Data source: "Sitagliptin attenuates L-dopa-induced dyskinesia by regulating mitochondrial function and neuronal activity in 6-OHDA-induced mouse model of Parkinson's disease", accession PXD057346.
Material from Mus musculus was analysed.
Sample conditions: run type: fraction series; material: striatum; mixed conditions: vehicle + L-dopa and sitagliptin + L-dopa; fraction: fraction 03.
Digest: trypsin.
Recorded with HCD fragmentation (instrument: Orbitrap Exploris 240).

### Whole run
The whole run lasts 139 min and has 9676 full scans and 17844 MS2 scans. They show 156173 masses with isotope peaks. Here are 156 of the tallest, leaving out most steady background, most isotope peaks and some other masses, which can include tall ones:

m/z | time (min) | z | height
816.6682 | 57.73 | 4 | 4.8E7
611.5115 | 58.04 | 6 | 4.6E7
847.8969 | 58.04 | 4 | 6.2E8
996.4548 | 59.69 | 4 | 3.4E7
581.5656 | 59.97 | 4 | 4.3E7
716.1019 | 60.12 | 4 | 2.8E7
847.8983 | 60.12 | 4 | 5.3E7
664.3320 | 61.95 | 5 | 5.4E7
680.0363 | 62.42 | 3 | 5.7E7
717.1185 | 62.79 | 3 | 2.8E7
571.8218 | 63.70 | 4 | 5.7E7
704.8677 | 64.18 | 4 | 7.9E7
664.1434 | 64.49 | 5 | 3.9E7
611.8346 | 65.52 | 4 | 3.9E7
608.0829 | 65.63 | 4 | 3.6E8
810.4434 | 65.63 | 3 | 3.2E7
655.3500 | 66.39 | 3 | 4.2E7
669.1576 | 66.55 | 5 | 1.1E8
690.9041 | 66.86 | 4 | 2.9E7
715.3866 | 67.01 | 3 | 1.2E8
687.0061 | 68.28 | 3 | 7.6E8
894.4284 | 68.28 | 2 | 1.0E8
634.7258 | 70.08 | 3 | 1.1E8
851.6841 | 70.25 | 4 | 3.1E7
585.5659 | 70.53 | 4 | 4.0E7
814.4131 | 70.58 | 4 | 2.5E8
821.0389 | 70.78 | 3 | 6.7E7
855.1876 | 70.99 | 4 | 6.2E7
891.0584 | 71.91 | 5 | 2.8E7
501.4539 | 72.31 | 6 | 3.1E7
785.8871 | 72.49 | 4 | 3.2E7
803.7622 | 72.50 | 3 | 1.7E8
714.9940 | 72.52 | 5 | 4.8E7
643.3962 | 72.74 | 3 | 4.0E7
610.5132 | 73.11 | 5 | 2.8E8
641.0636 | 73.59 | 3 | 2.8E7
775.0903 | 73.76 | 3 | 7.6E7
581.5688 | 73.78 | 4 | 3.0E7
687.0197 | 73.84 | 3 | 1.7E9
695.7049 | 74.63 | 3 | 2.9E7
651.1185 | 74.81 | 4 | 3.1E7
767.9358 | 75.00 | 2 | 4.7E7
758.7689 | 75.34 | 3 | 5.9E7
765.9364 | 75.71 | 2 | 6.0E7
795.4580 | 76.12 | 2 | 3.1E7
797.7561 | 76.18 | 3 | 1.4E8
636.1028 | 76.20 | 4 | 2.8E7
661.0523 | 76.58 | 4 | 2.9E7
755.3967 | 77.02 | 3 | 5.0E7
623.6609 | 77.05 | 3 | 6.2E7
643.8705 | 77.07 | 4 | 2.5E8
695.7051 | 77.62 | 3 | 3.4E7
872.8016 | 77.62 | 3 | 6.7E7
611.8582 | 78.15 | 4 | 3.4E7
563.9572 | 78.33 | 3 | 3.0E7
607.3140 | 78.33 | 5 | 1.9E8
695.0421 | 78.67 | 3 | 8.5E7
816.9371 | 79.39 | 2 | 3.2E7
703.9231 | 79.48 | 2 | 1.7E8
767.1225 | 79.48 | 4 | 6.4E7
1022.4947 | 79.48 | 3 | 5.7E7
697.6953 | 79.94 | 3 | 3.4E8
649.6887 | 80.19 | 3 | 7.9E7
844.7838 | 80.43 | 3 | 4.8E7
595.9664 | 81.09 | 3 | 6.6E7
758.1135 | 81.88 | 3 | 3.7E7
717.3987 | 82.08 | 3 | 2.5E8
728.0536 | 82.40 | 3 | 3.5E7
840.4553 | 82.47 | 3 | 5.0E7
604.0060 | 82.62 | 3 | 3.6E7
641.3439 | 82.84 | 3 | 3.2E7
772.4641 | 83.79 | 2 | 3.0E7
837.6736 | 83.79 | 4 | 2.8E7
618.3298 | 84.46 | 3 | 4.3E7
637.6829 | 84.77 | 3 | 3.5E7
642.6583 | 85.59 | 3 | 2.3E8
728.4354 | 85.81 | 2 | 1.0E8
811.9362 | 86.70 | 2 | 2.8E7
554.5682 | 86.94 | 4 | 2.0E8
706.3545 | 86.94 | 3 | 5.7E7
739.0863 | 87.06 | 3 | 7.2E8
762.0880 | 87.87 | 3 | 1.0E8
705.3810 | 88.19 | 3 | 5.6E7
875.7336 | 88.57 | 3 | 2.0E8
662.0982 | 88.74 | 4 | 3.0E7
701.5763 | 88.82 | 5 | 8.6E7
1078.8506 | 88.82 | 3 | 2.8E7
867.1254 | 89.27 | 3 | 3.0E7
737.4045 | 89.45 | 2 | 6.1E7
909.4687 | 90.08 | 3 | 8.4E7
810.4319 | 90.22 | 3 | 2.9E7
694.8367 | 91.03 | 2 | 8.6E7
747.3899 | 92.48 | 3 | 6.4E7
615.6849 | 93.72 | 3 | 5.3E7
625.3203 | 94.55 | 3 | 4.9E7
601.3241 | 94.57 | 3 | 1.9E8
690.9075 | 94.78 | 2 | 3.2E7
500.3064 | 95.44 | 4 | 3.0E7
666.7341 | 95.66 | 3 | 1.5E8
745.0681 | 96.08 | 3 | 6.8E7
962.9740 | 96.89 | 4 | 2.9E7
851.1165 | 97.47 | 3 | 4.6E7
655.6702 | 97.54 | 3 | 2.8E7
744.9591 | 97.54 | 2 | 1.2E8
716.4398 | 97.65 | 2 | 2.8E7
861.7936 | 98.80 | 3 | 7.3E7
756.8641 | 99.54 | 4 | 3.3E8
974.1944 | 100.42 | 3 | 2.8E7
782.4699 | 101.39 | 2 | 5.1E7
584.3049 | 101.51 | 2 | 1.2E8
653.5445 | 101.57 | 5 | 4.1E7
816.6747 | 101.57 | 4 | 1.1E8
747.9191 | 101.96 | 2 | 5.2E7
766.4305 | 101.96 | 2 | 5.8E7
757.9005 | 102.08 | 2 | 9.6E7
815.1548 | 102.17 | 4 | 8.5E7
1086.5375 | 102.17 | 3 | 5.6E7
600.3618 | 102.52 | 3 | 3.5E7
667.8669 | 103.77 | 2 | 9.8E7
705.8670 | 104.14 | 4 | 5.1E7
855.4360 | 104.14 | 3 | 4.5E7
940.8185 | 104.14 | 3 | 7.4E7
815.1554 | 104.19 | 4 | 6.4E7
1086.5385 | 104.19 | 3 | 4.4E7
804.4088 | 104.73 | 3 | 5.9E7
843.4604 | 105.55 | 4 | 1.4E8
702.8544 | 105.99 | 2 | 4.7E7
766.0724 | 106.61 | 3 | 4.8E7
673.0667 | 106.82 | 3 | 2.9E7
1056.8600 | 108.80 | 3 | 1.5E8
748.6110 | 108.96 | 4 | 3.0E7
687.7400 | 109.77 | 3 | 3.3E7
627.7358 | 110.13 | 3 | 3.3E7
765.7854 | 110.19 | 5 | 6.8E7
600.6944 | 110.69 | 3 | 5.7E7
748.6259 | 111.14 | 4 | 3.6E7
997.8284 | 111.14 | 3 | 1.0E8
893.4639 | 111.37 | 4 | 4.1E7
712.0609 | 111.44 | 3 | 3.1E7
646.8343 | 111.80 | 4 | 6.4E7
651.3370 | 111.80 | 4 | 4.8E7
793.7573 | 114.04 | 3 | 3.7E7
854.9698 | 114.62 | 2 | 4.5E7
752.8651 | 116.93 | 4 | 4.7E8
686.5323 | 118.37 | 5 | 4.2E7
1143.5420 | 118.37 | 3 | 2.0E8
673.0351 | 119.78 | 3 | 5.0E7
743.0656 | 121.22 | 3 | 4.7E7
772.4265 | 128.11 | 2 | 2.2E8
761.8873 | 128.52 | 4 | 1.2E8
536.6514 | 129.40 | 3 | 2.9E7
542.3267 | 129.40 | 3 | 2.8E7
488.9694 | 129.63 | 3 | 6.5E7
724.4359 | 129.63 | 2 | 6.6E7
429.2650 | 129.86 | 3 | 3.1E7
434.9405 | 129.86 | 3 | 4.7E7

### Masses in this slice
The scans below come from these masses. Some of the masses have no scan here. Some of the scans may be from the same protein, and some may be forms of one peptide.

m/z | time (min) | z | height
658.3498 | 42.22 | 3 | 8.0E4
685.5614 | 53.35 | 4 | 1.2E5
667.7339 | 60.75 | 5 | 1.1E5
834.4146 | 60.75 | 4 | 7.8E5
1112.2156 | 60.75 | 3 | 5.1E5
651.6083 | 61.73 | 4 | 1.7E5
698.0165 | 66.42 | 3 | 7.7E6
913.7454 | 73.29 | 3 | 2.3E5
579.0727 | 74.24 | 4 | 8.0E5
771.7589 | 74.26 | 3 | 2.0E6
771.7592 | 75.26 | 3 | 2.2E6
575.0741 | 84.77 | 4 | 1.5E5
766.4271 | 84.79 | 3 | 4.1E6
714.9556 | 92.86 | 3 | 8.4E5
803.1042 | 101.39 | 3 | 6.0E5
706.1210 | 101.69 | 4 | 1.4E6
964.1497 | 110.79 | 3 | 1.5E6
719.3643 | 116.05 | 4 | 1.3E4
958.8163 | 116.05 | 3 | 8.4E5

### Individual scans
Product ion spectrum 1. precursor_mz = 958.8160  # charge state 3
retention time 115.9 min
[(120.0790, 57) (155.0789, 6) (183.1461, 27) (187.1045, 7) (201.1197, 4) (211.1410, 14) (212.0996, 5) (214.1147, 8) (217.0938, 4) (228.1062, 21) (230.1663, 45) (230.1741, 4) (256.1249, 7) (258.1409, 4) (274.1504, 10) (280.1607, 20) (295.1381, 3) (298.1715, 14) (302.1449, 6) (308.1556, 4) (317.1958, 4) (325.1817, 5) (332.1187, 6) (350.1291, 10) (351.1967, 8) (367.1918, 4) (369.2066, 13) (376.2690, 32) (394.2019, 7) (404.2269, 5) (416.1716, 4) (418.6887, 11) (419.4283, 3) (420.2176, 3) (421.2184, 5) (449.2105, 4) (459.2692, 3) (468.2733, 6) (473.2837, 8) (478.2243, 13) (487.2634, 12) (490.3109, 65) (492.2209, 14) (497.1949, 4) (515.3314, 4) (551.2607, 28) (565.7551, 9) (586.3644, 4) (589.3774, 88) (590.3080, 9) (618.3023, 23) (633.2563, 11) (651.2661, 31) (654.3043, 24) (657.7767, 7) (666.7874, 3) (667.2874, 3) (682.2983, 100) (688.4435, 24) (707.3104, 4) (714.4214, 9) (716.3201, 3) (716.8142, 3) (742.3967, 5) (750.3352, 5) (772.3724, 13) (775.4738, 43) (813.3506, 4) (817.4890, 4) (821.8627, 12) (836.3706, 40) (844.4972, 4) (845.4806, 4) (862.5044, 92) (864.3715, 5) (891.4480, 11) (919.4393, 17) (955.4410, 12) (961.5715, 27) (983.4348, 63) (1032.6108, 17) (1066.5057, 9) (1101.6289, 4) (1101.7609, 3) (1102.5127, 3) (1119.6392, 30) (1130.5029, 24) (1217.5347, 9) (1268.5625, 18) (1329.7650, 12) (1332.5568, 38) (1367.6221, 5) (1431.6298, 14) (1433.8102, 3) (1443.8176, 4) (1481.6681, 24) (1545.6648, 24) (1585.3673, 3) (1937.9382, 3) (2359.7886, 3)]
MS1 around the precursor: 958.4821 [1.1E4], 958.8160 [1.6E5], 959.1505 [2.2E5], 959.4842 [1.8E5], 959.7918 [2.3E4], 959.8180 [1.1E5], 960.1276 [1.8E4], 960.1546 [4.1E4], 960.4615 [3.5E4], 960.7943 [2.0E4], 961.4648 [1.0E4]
ID: (tmt)-SSM(ox)MPGFFSDVNPLSAVSSVVNK(tmt)
Probability correct: 95%
Protein: Protein piccolo (Pclo, Q9QYX7)
Assigned peaks:
376.2690  y1
490.3109  y2
589.3774  y3
688.4435  y4
775.4738  y5
862.5044  y6
961.5715  y7
1032.6108  y8
1119.6392  y9
1329.7650  y11
1443.8176  y12
317.1958  b1
404.2269  b2
551.2607  b3
682.2983  b4
836.3706  b6
983.4348  b7
1130.5029  b8
1217.5347  b9
1332.5568  b10
1431.6298  b11
1545.6648  b12
473.2837  y2-NH3
844.4972  y6-H2O
845.4806  y6-NH3
1101.6289  y9-H2O
487.2634  b3-CH4SO
618.3023  b4-CH4SO
772.3724  b6-CH4SO
919.4393  b7-CH4SO
1066.5057  b8-CH4SO
1268.5625  b10-CH4SO
1367.6221  b11-CH4SO
1481.6681  b12-CH4SO
654.3043  a4
955.4410  a7
1102.5127  a8
155.0789  internal PG
183.1461  internal PL-CO
187.1045  internal VS
201.1197  internal LS
211.1410  internal PL
212.0996  internal NP
214.1147  internal VN
258.1409  internal SAV
280.1607  internal PLS-H2O
295.1381  internal FF
298.1715  internal PLS
302.1449  internal PGF
325.1817  internal NPL
332.1187  internal FSD-H2O
350.1291  internal FSD
369.2066  internal PLSA
416.1716  internal SDVN
449.2105  internal PGFF
468.2733  internal PLSAV
497.1949  internal FFSD
651.2661  internal PGFFSD
120.0790  immonium F
230.1663  whole tag
Probably mixed in: (tmt)-TLAAQPGPEPPQGLLDGLFPVEEIR/3 at m/z 958.51, with b3 515.3314, b4 586.3644, b5 714.4214, y6 742.3967

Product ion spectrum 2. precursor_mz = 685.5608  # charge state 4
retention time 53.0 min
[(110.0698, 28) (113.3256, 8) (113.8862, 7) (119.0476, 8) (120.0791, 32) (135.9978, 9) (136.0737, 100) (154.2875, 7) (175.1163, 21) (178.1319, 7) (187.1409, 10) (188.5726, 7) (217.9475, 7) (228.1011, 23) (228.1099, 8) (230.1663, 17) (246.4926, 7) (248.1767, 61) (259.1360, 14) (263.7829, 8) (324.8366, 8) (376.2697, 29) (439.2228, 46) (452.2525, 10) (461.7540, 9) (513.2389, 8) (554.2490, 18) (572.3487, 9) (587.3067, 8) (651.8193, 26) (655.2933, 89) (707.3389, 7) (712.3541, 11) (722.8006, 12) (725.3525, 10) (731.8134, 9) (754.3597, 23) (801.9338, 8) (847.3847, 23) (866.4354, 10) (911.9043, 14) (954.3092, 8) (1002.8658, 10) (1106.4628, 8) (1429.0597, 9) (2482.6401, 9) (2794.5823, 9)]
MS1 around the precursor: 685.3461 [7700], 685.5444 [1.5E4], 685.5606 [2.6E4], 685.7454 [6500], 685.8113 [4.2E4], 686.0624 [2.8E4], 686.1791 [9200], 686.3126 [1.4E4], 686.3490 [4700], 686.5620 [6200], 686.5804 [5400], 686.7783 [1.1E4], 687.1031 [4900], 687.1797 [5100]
ID: (tmt)-ITQHFSTEEFEDEYVTDYTR
Probability correct: 99%
Protein: Protein piccolo (Pclo, Q9QYX7)
Assigned peaks:
175.1163  y1
439.2228  y3
554.2490  y4
655.2933  y5
754.3597  y6
572.3487  b3
651.8193  b9²⁺
725.3525  b10²⁺
847.3847  b12²⁺
911.9043  b13²⁺
259.1360  y2-NH3
110.0698  immonium H
120.0791  immonium F
136.0737  immonium Y
230.1663  whole tag

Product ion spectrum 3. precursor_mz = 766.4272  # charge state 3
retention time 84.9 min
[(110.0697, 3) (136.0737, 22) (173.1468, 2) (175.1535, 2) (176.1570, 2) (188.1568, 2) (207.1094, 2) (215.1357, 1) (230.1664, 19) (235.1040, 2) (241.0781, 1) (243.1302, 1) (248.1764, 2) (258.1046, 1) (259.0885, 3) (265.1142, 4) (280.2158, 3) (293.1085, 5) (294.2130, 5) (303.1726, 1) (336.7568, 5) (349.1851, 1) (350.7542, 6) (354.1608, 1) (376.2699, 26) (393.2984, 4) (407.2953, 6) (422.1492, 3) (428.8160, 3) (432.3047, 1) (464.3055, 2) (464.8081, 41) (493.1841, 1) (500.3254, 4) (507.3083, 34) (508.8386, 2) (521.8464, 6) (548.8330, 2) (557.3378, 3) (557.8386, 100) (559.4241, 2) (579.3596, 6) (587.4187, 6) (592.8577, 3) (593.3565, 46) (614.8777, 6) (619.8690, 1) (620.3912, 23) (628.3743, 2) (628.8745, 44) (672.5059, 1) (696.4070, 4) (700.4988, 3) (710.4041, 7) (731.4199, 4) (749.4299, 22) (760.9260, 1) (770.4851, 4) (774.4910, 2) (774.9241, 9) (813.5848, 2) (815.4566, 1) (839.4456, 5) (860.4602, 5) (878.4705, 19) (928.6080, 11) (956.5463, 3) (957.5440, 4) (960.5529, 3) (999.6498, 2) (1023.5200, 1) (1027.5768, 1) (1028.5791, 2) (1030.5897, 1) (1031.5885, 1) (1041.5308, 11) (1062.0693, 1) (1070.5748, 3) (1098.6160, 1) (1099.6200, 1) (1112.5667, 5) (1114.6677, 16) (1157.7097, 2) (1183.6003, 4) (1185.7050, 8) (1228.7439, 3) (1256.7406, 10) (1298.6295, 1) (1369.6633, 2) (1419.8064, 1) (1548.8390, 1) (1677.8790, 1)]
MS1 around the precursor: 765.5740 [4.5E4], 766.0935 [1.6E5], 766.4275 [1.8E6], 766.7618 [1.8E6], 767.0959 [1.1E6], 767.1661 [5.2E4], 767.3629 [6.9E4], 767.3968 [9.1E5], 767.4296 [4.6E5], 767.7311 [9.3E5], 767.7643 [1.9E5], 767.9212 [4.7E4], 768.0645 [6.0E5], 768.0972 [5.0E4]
ID: (tmt)-K(tmt)LLDADAAYEELMK(tmt)
Probability correct: 99%
Protein: Protein piccolo (Pclo, Q9QYX7)
Assigned peaks:
376.2699  y1
507.3083  y2
620.3912  y3
749.4299  y4
878.4705  y5
1041.5308  y6
1112.5667  y7
1183.6003  y8
1298.6295  y9
1369.6633  y10
587.4187  b1
294.2130  b1²⁺
700.4988  b2
350.7542  b2²⁺
813.5848  b3
407.2953  b3²⁺
928.6080  b4
464.8081  b4²⁺
999.6498  b5
500.3254  b5²⁺
1114.6677  b6
557.8386  b6²⁺
1185.7050  b7
593.3565  b7²⁺
1256.7406  b8
628.8745  b8²⁺
1419.8064  b9
710.4041  b9²⁺
1548.8390  b10
774.9241  b10²⁺
1677.8790  b11
839.4456  b11²⁺
731.4199  y4-H2O
860.4602  y5-H2O
1023.5200  y6-H2O
548.8330  b6-H2O²⁺
619.8690  b8-H2O²⁺
559.4241  a1
672.5059  a2
1157.7097  a7
1228.7439  a8
207.1094  internal AY-CO
215.1357  internal EL-CO
235.1040  internal AY
241.0781  internal EE-H2O
243.1302  internal EL
258.1046  internal ADA
259.0885  internal EE
265.1142  internal YE-CO
293.1085  internal YE
422.1492  internal YEE
493.1841  internal AYEE
136.0737  immonium Y
230.1664  whole tag

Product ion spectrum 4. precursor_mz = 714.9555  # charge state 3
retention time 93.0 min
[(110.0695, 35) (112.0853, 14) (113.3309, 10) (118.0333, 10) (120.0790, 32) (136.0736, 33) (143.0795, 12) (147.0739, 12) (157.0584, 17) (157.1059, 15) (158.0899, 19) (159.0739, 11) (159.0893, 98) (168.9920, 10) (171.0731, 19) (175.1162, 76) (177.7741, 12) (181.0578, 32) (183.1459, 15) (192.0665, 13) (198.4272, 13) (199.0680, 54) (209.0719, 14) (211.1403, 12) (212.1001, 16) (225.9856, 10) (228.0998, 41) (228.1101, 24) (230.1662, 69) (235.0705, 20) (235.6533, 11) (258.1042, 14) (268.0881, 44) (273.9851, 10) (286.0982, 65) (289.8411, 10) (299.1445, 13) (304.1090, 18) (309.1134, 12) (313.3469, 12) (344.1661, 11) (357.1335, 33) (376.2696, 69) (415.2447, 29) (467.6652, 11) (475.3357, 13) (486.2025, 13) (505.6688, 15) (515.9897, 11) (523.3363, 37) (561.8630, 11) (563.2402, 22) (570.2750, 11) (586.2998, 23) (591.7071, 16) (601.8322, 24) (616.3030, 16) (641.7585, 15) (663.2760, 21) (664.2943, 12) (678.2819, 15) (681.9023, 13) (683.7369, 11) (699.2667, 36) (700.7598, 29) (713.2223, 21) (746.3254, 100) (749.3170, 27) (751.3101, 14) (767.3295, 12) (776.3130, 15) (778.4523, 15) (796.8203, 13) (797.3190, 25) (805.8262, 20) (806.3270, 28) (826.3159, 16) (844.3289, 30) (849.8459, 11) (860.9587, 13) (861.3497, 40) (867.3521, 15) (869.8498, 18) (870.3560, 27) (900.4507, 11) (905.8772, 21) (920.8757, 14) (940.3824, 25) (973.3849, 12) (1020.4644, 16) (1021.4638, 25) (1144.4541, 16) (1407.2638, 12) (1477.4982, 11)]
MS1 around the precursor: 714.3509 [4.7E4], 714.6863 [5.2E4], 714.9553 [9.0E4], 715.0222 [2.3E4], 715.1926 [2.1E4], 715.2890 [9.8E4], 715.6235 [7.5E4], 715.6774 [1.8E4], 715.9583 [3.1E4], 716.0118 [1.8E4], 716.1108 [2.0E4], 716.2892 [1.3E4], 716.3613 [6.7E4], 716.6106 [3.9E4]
ID: not identified

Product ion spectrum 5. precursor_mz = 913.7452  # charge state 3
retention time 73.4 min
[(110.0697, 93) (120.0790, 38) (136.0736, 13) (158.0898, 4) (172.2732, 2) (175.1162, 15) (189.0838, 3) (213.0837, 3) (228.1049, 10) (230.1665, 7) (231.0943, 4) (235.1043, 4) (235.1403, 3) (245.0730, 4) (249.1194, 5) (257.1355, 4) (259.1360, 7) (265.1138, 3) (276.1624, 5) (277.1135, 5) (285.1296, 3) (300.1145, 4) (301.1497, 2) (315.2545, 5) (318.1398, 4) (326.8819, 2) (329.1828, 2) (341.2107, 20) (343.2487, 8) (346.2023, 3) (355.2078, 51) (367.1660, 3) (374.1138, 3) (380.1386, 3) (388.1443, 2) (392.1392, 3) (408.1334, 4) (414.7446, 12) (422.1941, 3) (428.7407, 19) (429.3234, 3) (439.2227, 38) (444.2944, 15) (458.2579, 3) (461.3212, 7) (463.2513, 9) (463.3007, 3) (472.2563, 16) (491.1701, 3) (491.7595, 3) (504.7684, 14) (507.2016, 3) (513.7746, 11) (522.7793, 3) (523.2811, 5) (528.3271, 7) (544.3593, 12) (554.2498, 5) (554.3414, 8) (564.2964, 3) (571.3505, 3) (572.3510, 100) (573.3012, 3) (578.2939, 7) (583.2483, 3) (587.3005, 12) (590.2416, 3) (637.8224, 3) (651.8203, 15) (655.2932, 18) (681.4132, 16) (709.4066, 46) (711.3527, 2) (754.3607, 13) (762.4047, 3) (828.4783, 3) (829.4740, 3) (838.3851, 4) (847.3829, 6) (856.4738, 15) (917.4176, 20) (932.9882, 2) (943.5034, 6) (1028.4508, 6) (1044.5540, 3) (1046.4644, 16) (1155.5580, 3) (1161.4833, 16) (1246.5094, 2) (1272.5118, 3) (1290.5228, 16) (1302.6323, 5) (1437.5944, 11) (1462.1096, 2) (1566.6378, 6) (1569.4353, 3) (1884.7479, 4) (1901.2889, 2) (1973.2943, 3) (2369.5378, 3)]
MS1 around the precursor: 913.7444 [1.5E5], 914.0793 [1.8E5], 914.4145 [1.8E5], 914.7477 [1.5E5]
The same neutral mass as scan 2, at another charge, but 20 min later. The peaks in common include scan 2's b3, b9²⁺, b12²⁺, y1, y3, y4, y5 and y6.
ID: (tmt)-ITQHFSTEEFEDEYVTDYTR
Probability correct: 99%
Protein: Protein piccolo (Pclo, Q9QYX7)
Assigned peaks:
175.1162  y1
276.1624  y2
439.2227  y3
554.2498  y4
655.2932  y5
754.3607  y6
917.4176  y7
1046.4644  y8
1161.4833  y9
1290.5228  y10
1437.5944  y11
1566.6378  y12
343.2487  b1
444.2944  b2
572.3510  b3
709.4066  b4
355.2078  b4²⁺
856.4738  b5
428.7407  b5²⁺
943.5034  b6
472.2563  b6²⁺
1044.5540  b7
522.7793  b7²⁺
587.3005  b8²⁺
1302.6323  b9
651.8203  b9²⁺
847.3829  b12²⁺
158.0898  y1-NH3
259.1360  y2-NH3
422.1941  y3-NH3
1028.4508  y8-H2O
1272.5118  y10-H2O
554.3414  b3-H2O
346.2023  b4-H2O²⁺
463.2513  b6-H2O²⁺
513.7746  b7-H2O²⁺
578.2939  b8-H2O²⁺
838.3851  b12-H2O²⁺
315.2545  a1
544.3593  a3
681.4132  a4
828.4783  a5
189.0838  internal ST
213.0837  internal TE-H2O
231.0943  internal TE
235.1043  internal FS
245.0730  internal ED
249.1194  internal EF-CO
257.1355  internal HF-CO
265.1138  internal YT
277.1135  internal EF
285.1296  internal HF
367.1660  internal TQH
374.1138  internal EDE
380.1386  internal TDY
392.1392  internal FED
408.1334  internal DEY
507.2016  internal TEEF
110.0697  immonium H
120.0790  immonium F
136.0736  immonium Y
230.1665  whole tag

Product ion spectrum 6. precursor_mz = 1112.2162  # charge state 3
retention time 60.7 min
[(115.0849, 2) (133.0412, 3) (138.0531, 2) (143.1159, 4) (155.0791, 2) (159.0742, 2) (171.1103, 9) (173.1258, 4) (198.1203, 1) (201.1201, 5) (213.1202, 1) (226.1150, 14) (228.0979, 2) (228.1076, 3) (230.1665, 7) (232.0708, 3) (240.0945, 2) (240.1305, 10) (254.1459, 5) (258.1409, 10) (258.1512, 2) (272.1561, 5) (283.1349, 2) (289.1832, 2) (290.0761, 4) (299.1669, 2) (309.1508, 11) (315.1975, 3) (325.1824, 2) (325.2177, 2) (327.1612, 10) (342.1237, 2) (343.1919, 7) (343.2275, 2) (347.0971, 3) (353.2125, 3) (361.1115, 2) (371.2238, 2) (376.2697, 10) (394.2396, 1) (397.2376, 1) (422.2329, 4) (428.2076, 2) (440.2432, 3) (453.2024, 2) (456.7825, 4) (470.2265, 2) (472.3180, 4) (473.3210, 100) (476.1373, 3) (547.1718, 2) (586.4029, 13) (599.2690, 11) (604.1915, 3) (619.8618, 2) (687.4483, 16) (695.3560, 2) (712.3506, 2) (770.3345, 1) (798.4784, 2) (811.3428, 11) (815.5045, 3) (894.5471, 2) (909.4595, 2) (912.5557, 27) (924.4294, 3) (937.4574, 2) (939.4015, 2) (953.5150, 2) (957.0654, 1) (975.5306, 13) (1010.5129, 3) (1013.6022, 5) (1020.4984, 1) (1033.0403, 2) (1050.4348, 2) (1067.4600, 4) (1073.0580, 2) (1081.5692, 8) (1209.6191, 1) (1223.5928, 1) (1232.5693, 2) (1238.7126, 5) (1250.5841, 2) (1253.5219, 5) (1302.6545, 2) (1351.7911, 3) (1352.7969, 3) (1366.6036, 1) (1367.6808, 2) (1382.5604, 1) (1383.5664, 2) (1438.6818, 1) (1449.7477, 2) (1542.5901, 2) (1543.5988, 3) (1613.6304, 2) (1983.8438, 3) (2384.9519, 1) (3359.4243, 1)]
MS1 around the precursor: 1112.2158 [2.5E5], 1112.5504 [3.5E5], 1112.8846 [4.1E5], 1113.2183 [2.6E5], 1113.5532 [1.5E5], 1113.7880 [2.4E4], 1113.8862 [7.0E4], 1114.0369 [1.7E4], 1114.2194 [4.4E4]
ID: VASLAC(cam)EGEQQPDTRPEDLPGATPQTLPK(tmt)
Probability correct: 99%
Protein: Protein piccolo (Pclo, Q9QYX7)
Assigned peaks:
376.2697  y1
473.3210  y2
586.4029  y3
687.4483  y4
815.5045  y5
912.5557  y6
456.7825  y6²⁺
1013.6022  y7
1238.7126  y10
619.8618  y10²⁺
1351.7911  y11
975.5306  y16²⁺
1033.0403  y17²⁺
1081.5692  y18²⁺
1209.6191  y20²⁺
1302.6545  y22²⁺
171.1103  b2
258.1409  b3
371.2238  b4
1983.8438  b18
798.4784  y5-NH3
894.5471  y6-H2O
1073.0580  y18-NH3²⁺
1438.6818  y24-NH3²⁺
240.1305  b3-H2O
353.2125  b4-H2O
770.3345  b8-H2O
1253.5219  b12-NH3
1366.6036  b26-NH3²⁺
143.1159  a2
343.2275  a4
155.0791  internal PG
159.0742  internal AS
173.1258  internal SL-CO
198.1203  internal QP-CO
201.1201  internal SL
226.1150  internal QP
232.0708  internal AC(cam)
254.1459  internal ASL-H2O
258.1512  internal TR
272.1561  internal ASL
290.0761  internal C(cam)E
309.1508  internal TPQ-H2O
325.1824  internal QTL-H2O
327.1612  internal TPQ
342.1237  internal PED
343.1919  internal QTL
347.0971  internal C(cam)EG
361.1115  internal AC(cam)E
428.2076  internal TPQT
440.2432  internal PQTL
470.2265  internal PDTR
476.1373  internal C(cam)EGE
133.0412  immonium C(cam)
230.1665  whole tag
1352.7969  y11 13C

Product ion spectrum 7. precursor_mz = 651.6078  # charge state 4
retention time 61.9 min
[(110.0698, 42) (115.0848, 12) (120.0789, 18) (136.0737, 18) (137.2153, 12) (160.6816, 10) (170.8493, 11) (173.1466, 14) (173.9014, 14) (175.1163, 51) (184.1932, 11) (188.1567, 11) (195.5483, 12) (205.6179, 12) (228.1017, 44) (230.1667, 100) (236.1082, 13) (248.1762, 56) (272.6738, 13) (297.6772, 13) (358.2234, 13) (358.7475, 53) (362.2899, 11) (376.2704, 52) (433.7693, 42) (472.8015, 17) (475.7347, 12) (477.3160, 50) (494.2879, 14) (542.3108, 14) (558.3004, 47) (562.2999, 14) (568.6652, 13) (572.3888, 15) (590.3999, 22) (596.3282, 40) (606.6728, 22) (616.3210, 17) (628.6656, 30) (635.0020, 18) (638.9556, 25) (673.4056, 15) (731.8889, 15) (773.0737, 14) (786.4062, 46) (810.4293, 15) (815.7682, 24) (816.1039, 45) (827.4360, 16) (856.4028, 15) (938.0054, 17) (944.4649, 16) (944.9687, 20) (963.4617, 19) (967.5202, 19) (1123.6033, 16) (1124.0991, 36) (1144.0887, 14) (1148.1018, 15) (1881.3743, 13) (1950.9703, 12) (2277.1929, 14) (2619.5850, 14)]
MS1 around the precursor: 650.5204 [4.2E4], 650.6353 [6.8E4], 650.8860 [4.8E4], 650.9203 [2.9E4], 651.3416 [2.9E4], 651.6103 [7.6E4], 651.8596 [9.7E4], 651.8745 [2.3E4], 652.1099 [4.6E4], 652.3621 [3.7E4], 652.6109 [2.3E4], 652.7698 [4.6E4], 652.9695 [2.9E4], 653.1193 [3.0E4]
ID: (tmt)-QAELDEEEK(tmt)EIDAK(tmt)LR
Probability correct: 65%
Protein: Protein piccolo (Pclo, Q9QYX7), if the peptide is right
Assigned peaks:
175.1163  y1
358.7475  y4²⁺
472.8015  y6²⁺
606.6728  y11³⁺
1123.6033  y15²⁺
562.2999  y15⁴⁺
358.2234  b1
558.3004  b3
786.4062  b5
944.4649  b12²⁺
230.1667  whole tag
944.9687  b12²⁺ 13C
1124.0991  y15²⁺ 13C

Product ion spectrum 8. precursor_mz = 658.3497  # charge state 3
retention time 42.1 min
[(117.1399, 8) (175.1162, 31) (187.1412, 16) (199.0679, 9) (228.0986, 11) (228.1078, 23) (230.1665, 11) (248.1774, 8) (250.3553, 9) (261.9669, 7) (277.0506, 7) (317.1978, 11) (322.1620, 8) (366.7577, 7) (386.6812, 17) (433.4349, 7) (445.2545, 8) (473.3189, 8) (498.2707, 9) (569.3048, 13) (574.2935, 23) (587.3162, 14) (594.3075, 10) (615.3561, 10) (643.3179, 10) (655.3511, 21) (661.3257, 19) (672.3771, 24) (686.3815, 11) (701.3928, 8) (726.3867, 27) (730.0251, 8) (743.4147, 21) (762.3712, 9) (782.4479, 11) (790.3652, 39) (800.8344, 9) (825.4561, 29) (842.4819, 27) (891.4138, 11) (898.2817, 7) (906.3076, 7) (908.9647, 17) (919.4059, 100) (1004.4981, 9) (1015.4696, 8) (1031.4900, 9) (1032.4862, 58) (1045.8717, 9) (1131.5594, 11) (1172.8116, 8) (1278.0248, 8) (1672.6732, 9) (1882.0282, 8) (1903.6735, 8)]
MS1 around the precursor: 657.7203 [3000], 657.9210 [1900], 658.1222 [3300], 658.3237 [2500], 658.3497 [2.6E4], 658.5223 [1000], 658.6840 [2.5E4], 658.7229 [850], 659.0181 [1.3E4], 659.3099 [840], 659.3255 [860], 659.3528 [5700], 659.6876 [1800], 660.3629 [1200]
ID: (tmt)-SQESEELVVAGGGGLRR
Probability correct: 99%
Protein: Protein piccolo (Pclo, Q9QYX7)
Assigned peaks:
175.1162  y1
615.3561  y6
672.3771  y7
743.4147  y8
842.4819  y9
317.1978  b1
445.2545  b2
574.2935  b3
661.3257  b4
790.3652  b5
919.4059  b6
1032.4862  b7
1131.5594  b8
655.3511  y7-NH3
726.3867  y8-NH3
825.4561  y9-NH3
643.3179  b4-H2O
1015.4696  b7-NH3
762.3712  a5
891.4138  a6
1004.4981  a7
230.1665  whole tag

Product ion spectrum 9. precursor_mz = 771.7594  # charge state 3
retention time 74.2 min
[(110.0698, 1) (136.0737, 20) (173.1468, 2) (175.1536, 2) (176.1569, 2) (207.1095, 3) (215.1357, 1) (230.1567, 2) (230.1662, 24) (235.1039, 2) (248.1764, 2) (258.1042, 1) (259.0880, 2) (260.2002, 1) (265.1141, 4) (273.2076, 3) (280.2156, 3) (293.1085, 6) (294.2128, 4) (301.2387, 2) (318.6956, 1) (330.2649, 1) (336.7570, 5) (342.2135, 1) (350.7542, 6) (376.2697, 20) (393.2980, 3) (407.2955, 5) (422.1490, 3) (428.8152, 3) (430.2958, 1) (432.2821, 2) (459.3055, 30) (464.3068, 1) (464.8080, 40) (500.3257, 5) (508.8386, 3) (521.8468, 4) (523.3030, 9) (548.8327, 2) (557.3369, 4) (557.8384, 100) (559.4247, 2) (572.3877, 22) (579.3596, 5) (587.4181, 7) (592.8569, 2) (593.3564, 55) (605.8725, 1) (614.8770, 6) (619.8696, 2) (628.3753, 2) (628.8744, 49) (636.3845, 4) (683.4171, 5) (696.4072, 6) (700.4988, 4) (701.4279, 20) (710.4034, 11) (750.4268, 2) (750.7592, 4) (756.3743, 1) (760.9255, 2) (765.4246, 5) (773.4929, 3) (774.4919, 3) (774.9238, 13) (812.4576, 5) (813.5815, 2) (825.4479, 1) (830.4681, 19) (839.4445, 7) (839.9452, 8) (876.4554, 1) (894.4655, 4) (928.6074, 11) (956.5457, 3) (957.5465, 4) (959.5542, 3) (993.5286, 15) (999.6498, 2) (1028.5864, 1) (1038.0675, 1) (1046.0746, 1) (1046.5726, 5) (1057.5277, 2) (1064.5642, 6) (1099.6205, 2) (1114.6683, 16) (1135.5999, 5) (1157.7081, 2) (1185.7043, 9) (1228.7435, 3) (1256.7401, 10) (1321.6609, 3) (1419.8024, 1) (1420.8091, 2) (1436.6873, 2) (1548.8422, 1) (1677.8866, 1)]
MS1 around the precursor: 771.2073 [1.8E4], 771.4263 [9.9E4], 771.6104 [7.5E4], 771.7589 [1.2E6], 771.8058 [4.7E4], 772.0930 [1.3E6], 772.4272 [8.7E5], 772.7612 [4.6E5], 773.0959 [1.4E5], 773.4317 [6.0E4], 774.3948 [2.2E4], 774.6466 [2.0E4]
Against scan 3, this peptide measures about 16.00 Da heavier. The peaks in common include that scan's b8²⁺, b9, b9²⁺, b10, b10²⁺, b11, b11²⁺ and y1. Moved by the same mass: scan 3's y2 to 523.3030, y3 to 636.3845, y4 to 765.4246, y5 to 894.4655, y6 to 1057.5277.
ID: (tmt)-K(tmt)LLDADAAYEELM(ox)K(tmt)
Probability correct: 99%
Protein: Protein piccolo (Pclo, Q9QYX7)
Assigned peaks:
376.2697  y1
523.3030  y2
636.3845  y3
318.6956  y3²⁺
765.4246  y4
894.4655  y5
1057.5277  y6
587.4181  b1
294.2128  b1²⁺
700.4988  b2
350.7542  b2²⁺
813.5815  b3
407.2955  b3²⁺
928.6074  b4
464.8080  b4²⁺
999.6498  b5
500.3257  b5²⁺
1114.6683  b6
557.8384  b6²⁺
1185.7043  b7
593.3564  b7²⁺
1256.7401  b8
628.8744  b8²⁺
1419.8024  b9
710.4034  b9²⁺
1548.8422  b10
774.9238  b10²⁺
1677.8866  b11
839.4445  b11²⁺
459.3055  y2-CH4SO
572.3877  y3-CH4SO
701.4279  y4-CH4SO
830.4681  y5-CH4SO
876.4554  y5-H2O
993.5286  y6-CH4SO
1064.5642  y7-CH4SO
1135.5999  y8-CH4SO
1321.6609  y10-CH4SO
1436.6873  y11-CH4SO
548.8327  b6-H2O²⁺
619.8696  b8-H2O²⁺
559.4247  a1
1157.7081  a7
1228.7435  a8
750.4268  p-CH4SO³⁺
207.1095  internal AY-CO
235.1039  internal AY
258.1042  internal ADA
259.0880  internal EE
265.1141  internal YE-CO
293.1085  internal YE
422.1490  internal YEE
136.0737  immonium Y
230.1662  whole tag
750.7592  p-CH4SO³⁺ 13C
839.9452  b11²⁺ 13C
1420.8091  b9 13C

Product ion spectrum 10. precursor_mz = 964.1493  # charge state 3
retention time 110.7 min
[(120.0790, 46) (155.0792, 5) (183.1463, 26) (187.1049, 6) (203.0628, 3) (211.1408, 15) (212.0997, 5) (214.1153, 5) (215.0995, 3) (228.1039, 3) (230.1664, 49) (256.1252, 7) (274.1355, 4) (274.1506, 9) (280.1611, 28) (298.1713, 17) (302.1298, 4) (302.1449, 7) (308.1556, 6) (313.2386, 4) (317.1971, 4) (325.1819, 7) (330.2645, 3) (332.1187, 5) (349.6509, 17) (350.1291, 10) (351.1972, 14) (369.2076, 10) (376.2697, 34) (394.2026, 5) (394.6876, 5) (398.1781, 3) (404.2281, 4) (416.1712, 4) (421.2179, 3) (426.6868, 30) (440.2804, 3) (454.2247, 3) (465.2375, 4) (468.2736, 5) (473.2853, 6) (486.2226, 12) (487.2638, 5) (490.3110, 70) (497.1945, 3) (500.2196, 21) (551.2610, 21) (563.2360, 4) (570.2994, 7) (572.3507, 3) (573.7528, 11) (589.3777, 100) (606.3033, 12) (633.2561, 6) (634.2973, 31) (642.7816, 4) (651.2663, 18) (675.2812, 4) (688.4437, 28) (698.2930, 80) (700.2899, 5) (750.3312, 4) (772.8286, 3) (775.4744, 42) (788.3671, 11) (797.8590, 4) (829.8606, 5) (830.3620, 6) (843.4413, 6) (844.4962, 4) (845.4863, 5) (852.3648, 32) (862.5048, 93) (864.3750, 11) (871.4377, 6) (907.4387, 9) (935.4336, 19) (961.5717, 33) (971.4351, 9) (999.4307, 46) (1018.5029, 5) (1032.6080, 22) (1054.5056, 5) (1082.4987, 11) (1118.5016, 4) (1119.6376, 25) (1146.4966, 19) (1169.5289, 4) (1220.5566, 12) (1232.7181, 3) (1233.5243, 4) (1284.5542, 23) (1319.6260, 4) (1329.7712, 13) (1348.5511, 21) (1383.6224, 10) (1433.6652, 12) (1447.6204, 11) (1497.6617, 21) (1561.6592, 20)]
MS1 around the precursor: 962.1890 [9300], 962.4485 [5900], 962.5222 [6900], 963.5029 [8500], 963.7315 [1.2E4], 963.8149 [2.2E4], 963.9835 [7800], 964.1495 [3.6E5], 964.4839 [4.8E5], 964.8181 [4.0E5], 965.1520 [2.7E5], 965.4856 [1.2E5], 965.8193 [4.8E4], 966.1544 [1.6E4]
Against scan 1, this peptide measures about 16.00 Da heavier. Recurring here: scan 1's y3, y4, y5, y6, y7, y8, y9 and y11. Shifted by that mass: that scan's b4 to 698.2930, b6 to 852.3648, b7 to 999.4307, b8 to 1146.4966, b9 to 1233.5243.
ID: (tmt)-SSM(ox)M(ox)PGFFSDVNPLSAVSSVVNK(tmt)
Probability correct: 99%
Protein: Protein piccolo (Pclo, Q9QYX7)
Assigned peaks:
376.2697  y1
490.3110  y2
589.3777  y3
688.4437  y4
775.4744  y5
862.5048  y6
961.5717  y7
1032.6080  y8
1119.6376  y9
1232.7181  y10
1329.7712  y11
317.1971  b1
404.2281  b2
551.2610  b3
698.2930  b4
852.3648  b6
999.4307  b7
1146.4966  b8
1233.5243  b9
1348.5511  b10
1447.6204  b11
1561.6592  b12
473.2853  y2-NH3
572.3507  y3-NH3
844.4962  y6-H2O
845.4863  y6-NH3
487.2638  b3-CH4SO
634.2973  b4-CH4SO
788.3671  b6-CH4SO
935.4336  b7-CH4SO
1082.4987  b8-CH4SO
1169.5289  b9-CH4SO
1284.5542  b10-CH4SO
1383.6224  b11-CH4SO
1497.6617  b12-CH4SO
971.4351  a7
1118.5016  a8
155.0792  internal PG
183.1463  internal PL-CO
187.1049  internal VS
203.0628  internal SD
211.1408  internal PL
212.0997  internal NP
214.1153  internal VN
215.0995  internal DV
256.1252  internal VSS-H2O
274.1355  internal VSS
280.1611  internal PLS-H2O
298.1713  internal PLS
302.1298  internal SDV
302.1449  internal PGF
325.1819  internal NPL
332.1187  internal FSD-H2O
350.1291  internal FSD
369.2076  internal PLSA
416.1712  internal SDVN
468.2736  internal PLSAV
497.1945  internal FFSD
651.2663  internal PGFFSD
120.0790  immonium F
230.1664  whole tag

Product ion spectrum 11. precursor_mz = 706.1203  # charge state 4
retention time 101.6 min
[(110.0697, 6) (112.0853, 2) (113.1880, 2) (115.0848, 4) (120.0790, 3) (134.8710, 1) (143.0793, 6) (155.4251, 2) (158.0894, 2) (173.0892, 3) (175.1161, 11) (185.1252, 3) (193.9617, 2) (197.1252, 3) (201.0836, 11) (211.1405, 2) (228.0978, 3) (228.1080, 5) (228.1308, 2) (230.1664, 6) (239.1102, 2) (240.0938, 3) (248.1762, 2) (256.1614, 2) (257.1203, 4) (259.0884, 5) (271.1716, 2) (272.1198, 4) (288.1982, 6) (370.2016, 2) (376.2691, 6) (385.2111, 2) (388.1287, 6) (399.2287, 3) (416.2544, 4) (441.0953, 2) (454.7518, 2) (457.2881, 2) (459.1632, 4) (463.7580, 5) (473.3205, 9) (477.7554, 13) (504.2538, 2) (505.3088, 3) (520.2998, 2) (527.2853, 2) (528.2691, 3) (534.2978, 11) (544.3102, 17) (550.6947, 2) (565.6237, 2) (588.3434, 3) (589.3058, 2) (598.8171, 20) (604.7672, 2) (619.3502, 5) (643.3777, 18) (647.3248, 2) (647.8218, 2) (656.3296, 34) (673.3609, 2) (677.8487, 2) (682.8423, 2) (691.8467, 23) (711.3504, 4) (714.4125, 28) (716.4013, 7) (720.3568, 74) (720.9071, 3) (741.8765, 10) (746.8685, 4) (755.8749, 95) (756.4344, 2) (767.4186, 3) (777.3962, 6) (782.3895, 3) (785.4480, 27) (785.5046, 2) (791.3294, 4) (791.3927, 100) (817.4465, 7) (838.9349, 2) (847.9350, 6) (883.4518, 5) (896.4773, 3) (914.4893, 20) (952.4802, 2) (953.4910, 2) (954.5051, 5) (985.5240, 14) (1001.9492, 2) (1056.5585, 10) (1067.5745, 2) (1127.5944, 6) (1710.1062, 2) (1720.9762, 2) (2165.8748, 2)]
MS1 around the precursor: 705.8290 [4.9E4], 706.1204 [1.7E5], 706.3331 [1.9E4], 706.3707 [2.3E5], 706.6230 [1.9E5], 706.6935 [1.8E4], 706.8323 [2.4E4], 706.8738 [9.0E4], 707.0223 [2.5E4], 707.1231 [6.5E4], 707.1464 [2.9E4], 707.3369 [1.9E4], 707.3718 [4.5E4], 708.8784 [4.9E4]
ID: (tmt)-TSVAQTHLEDAGAAIAAAEAAVQQLR
Probability correct: 99%
Protein: Protein piccolo (Pclo, Q9QYX7)
Assigned peaks:
175.1161  y1
288.1982  y2
416.2544  y3
544.3102  y4
643.3777  y5
714.4125  y6
785.4480  y7
914.4893  y8
985.5240  y9
1056.5585  y10
1127.5944  y11
588.3434  b4
716.4013  b5
817.4465  b6
954.5051  b7
477.7554  b7²⁺
534.2978  b8²⁺
598.8171  b9²⁺
656.3296  b10²⁺
691.8467  b11²⁺
720.3568  b12²⁺
755.8749  b13²⁺
791.3927  b14²⁺
847.9350  b15²⁺
883.4518  b16²⁺
158.0894  y1-NH3
271.1716  y2-NH3
399.2287  y3-NH3
527.2853  y4-NH3
896.4773  y8-H2O
647.3248  b10-H2O²⁺
647.8218  b10-NH3²⁺
682.8423  b11-H2O²⁺
711.3504  b12-H2O²⁺
746.8685  b13-H2O²⁺
782.3895  b14-H2O²⁺
838.9349  b15-H2O²⁺
115.0848  internal AA-CO
143.0793  internal AA
173.0892  internal AE-CO
185.1252  internal AI
201.0836  internal AE
228.1308  internal VQ
239.1102  internal TH
256.1614  internal AAI
257.1203  internal QQ
272.1198  internal AAE
370.2016  internal QQL
110.0697  immonium H
112.0853  immonium R-NH3
230.1664  whole tag

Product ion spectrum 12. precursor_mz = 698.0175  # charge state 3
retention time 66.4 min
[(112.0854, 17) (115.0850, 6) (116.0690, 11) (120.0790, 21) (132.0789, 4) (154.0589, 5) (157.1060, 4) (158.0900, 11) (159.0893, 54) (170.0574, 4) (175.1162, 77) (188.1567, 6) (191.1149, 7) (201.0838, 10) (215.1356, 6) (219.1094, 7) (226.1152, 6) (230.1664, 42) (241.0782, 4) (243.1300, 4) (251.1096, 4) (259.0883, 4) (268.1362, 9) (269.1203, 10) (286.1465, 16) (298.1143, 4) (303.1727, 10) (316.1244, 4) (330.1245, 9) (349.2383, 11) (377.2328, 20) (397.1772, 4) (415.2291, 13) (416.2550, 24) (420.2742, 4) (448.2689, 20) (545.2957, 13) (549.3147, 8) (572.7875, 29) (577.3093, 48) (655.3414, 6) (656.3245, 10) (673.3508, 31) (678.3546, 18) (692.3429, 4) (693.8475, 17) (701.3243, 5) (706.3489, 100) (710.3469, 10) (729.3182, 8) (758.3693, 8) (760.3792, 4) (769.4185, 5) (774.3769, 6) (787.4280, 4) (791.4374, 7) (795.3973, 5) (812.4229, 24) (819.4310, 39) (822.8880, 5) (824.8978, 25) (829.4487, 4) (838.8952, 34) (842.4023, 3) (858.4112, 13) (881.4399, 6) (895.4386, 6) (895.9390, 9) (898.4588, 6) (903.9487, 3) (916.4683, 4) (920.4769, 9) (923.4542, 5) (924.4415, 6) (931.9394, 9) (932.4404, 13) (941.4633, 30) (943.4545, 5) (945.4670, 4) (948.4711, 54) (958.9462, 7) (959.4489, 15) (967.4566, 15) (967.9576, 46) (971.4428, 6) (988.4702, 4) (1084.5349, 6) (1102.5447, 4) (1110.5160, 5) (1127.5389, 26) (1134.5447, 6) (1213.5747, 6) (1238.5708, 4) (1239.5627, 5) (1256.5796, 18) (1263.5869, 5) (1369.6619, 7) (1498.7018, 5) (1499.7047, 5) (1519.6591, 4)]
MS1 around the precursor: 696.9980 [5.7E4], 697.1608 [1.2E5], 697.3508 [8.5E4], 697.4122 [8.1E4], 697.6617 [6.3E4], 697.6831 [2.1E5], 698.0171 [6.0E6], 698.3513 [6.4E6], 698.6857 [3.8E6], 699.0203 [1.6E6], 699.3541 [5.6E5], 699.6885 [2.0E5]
ID: (tmt)-FAEELEWERQEIQR
Probability correct: 99%
Protein: Protein piccolo (Pclo, Q9QYX7)
Assigned peaks:
175.1162  y1
303.1727  y2
416.2550  y3
545.2957  y4
673.3508  y5
829.4487  y6
415.2291  y6²⁺
572.7875  y8²⁺
693.8475  y10²⁺
758.3693  y11²⁺
822.8880  y12²⁺
858.4112  y13²⁺
377.2328  b1
448.2689  b2
577.3093  b3
706.3489  b4
819.4310  b5
948.4711  b6
1134.5447  b7
1263.5869  b8
710.3469  b9²⁺
774.3769  b10²⁺
838.8952  b11²⁺
895.4386  b12²⁺
157.1060  y1-H2O
158.0900  y1-NH3
286.1465  y2-NH3
655.3414  y5-H2O
656.3245  y5-NH3
812.4229  y6-NH3
941.4633  y7-NH3
1127.5389  y8-NH3
1256.5796  y9-NH3
1369.6619  y10-NH3
1498.7018  y11-NH3
349.2383  a1
420.2742  a2
549.3147  a3
678.3546  a4
791.4374  a5
920.4769  a6
692.3429  p-NH3³⁺
201.0838  internal AE
215.1356  internal EL-CO
241.0782  internal EE-H2O
243.1300  internal EL
259.0883  internal EE
298.1143  internal EW-H2O
316.1244  internal EW
330.1245  internal AEE
112.0854  immonium R-NH3
120.0790  immonium F
159.0893  immonium W
230.1664  whole tag
895.9390  b12²⁺ 13C
1499.7047  y11-NH3 13C

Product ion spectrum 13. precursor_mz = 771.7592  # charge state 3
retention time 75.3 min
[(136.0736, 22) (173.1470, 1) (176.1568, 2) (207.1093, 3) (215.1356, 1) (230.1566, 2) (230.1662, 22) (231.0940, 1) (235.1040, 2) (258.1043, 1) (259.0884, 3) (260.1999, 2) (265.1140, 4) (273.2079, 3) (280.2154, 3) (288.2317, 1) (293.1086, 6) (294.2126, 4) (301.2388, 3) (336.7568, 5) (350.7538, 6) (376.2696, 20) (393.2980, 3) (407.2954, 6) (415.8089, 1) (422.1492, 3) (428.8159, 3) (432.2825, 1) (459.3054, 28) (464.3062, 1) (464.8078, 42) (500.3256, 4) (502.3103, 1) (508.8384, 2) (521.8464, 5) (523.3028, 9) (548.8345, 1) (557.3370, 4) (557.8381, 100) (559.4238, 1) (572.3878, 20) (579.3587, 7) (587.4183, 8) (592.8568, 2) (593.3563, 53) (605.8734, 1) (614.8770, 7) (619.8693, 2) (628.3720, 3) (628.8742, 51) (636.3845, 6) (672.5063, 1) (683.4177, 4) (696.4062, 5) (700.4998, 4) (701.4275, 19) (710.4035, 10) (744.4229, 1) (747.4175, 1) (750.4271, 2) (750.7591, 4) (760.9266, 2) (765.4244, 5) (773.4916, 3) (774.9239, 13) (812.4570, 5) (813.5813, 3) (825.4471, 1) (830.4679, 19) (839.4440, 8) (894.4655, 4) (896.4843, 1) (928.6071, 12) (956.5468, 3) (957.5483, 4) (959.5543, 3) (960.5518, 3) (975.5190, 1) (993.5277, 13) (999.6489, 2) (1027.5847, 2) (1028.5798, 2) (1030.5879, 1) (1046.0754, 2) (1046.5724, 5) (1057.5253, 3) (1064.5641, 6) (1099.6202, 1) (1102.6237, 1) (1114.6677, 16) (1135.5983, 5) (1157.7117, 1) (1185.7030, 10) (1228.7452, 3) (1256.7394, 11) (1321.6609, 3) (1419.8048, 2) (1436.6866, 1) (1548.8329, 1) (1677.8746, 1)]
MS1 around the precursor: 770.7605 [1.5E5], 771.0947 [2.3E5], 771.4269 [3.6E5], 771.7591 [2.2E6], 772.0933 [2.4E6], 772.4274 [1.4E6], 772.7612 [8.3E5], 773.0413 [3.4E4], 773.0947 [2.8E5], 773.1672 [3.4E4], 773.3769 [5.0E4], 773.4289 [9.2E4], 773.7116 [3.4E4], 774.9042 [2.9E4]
The same precursor as scan 9. The peaks in common include that scan's b11, b11²⁺, y1, y2, y3, y4, y5 and y6.
ID: (tmt)-K(tmt)LLDADAAYEELM(ox)K(tmt)
Probability correct: 99%
Protein: Protein piccolo (Pclo, Q9QYX7)
Assigned peaks:
376.2696  y1
523.3028  y2
636.3845  y3
765.4244  y4
894.4655  y5
1057.5253  y6
587.4183  b1
294.2126  b1²⁺
700.4998  b2
350.7538  b2²⁺
813.5813  b3
407.2954  b3²⁺
928.6071  b4
464.8078  b4²⁺
999.6489  b5
500.3256  b5²⁺
1114.6677  b6
557.8381  b6²⁺
1185.7030  b7
593.3563  b7²⁺
1256.7394  b8
628.8742  b8²⁺
1419.8048  b9
710.4035  b9²⁺
1548.8329  b10
774.9239  b10²⁺
1677.8746  b11
839.4440  b11²⁺
459.3054  y2-CH4SO
572.3878  y3-CH4SO
701.4275  y4-CH4SO
747.4175  y4-H2O
830.4679  y5-CH4SO
993.5277  y6-CH4SO
1064.5641  y7-CH4SO
1135.5983  y8-CH4SO
1321.6609  y10-CH4SO
1436.6866  y11-CH4SO
548.8345  b6-H2O²⁺
619.8693  b8-H2O²⁺
559.4238  a1
672.5063  a2
1157.7117  a7
1228.7452  a8
750.4271  p-CH4SO³⁺
207.1093  internal AY-CO
231.0940  internal EE-CO
235.1040  internal AY
258.1043  internal ADA
259.0884  internal EE
265.1140  internal YE-CO
293.1086  internal YE
422.1492  internal YEE
136.0736  immonium Y
230.1662  whole tag
750.7591  p-CH4SO³⁺ 13C

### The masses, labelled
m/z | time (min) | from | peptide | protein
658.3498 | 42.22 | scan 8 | (tmt)-SQESEELVVAGGGGLRR | Pclo
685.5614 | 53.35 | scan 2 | (tmt)-ITQHFSTEEFEDEYVTDYTR | Pclo
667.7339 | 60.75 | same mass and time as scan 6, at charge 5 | VASLAC(cam)EGEQQPDTRPEDLPGATPQTLPK(tmt) | Pclo
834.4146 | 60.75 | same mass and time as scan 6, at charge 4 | VASLAC(cam)EGEQQPDTRPEDLPGATPQTLPK(tmt) | Pclo
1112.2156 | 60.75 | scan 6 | VASLAC(cam)EGEQQPDTRPEDLPGATPQTLPK(tmt) | Pclo
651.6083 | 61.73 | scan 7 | (tmt)-QAELDEEEK(tmt)EIDAK(tmt)LR (uncertain) | Pclo, if the peptide is right
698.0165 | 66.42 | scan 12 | (tmt)-FAEELEWERQEIQR | Pclo
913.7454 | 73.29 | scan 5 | (tmt)-ITQHFSTEEFEDEYVTDYTR | Pclo
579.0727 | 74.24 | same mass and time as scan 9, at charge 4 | (tmt)-K(tmt)LLDADAAYEELM(ox)K(tmt) | Pclo
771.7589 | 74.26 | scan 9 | (tmt)-K(tmt)LLDADAAYEELM(ox)K(tmt) | Pclo
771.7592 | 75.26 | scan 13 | (tmt)-K(tmt)LLDADAAYEELM(ox)K(tmt) | Pclo
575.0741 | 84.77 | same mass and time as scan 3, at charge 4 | (tmt)-K(tmt)LLDADAAYEELMK(tmt) | Pclo
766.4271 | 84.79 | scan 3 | (tmt)-K(tmt)LLDADAAYEELMK(tmt) | Pclo
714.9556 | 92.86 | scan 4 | no label | -
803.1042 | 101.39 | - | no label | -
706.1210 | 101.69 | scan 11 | (tmt)-TSVAQTHLEDAGAAIAAAEAAVQQLR | Pclo
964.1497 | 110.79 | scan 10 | (tmt)-SSM(ox)M(ox)PGFFSDVNPLSAVSSVVNK(tmt) | Pclo
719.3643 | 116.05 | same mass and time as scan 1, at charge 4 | (tmt)-SSM(ox)MPGFFSDVNPLSAVSSVVNK(tmt) | Pclo
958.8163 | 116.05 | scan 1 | (tmt)-SSM(ox)MPGFFSDVNPLSAVSSVVNK(tmt) | Pclo

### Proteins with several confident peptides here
- Scans 1, 2, 3, 5, 6, 8, 9, 10, 11, 12 and 13: 7 peptides of Protein piccolo (Pclo, Q9QYX7). These scans cover residues 147-169, 1217-1245, 1585-1601, 1992-2005, 2067-2086, 3160-3173 and 4830-4855 of its 5068 residues. Scan 7 may belong here too.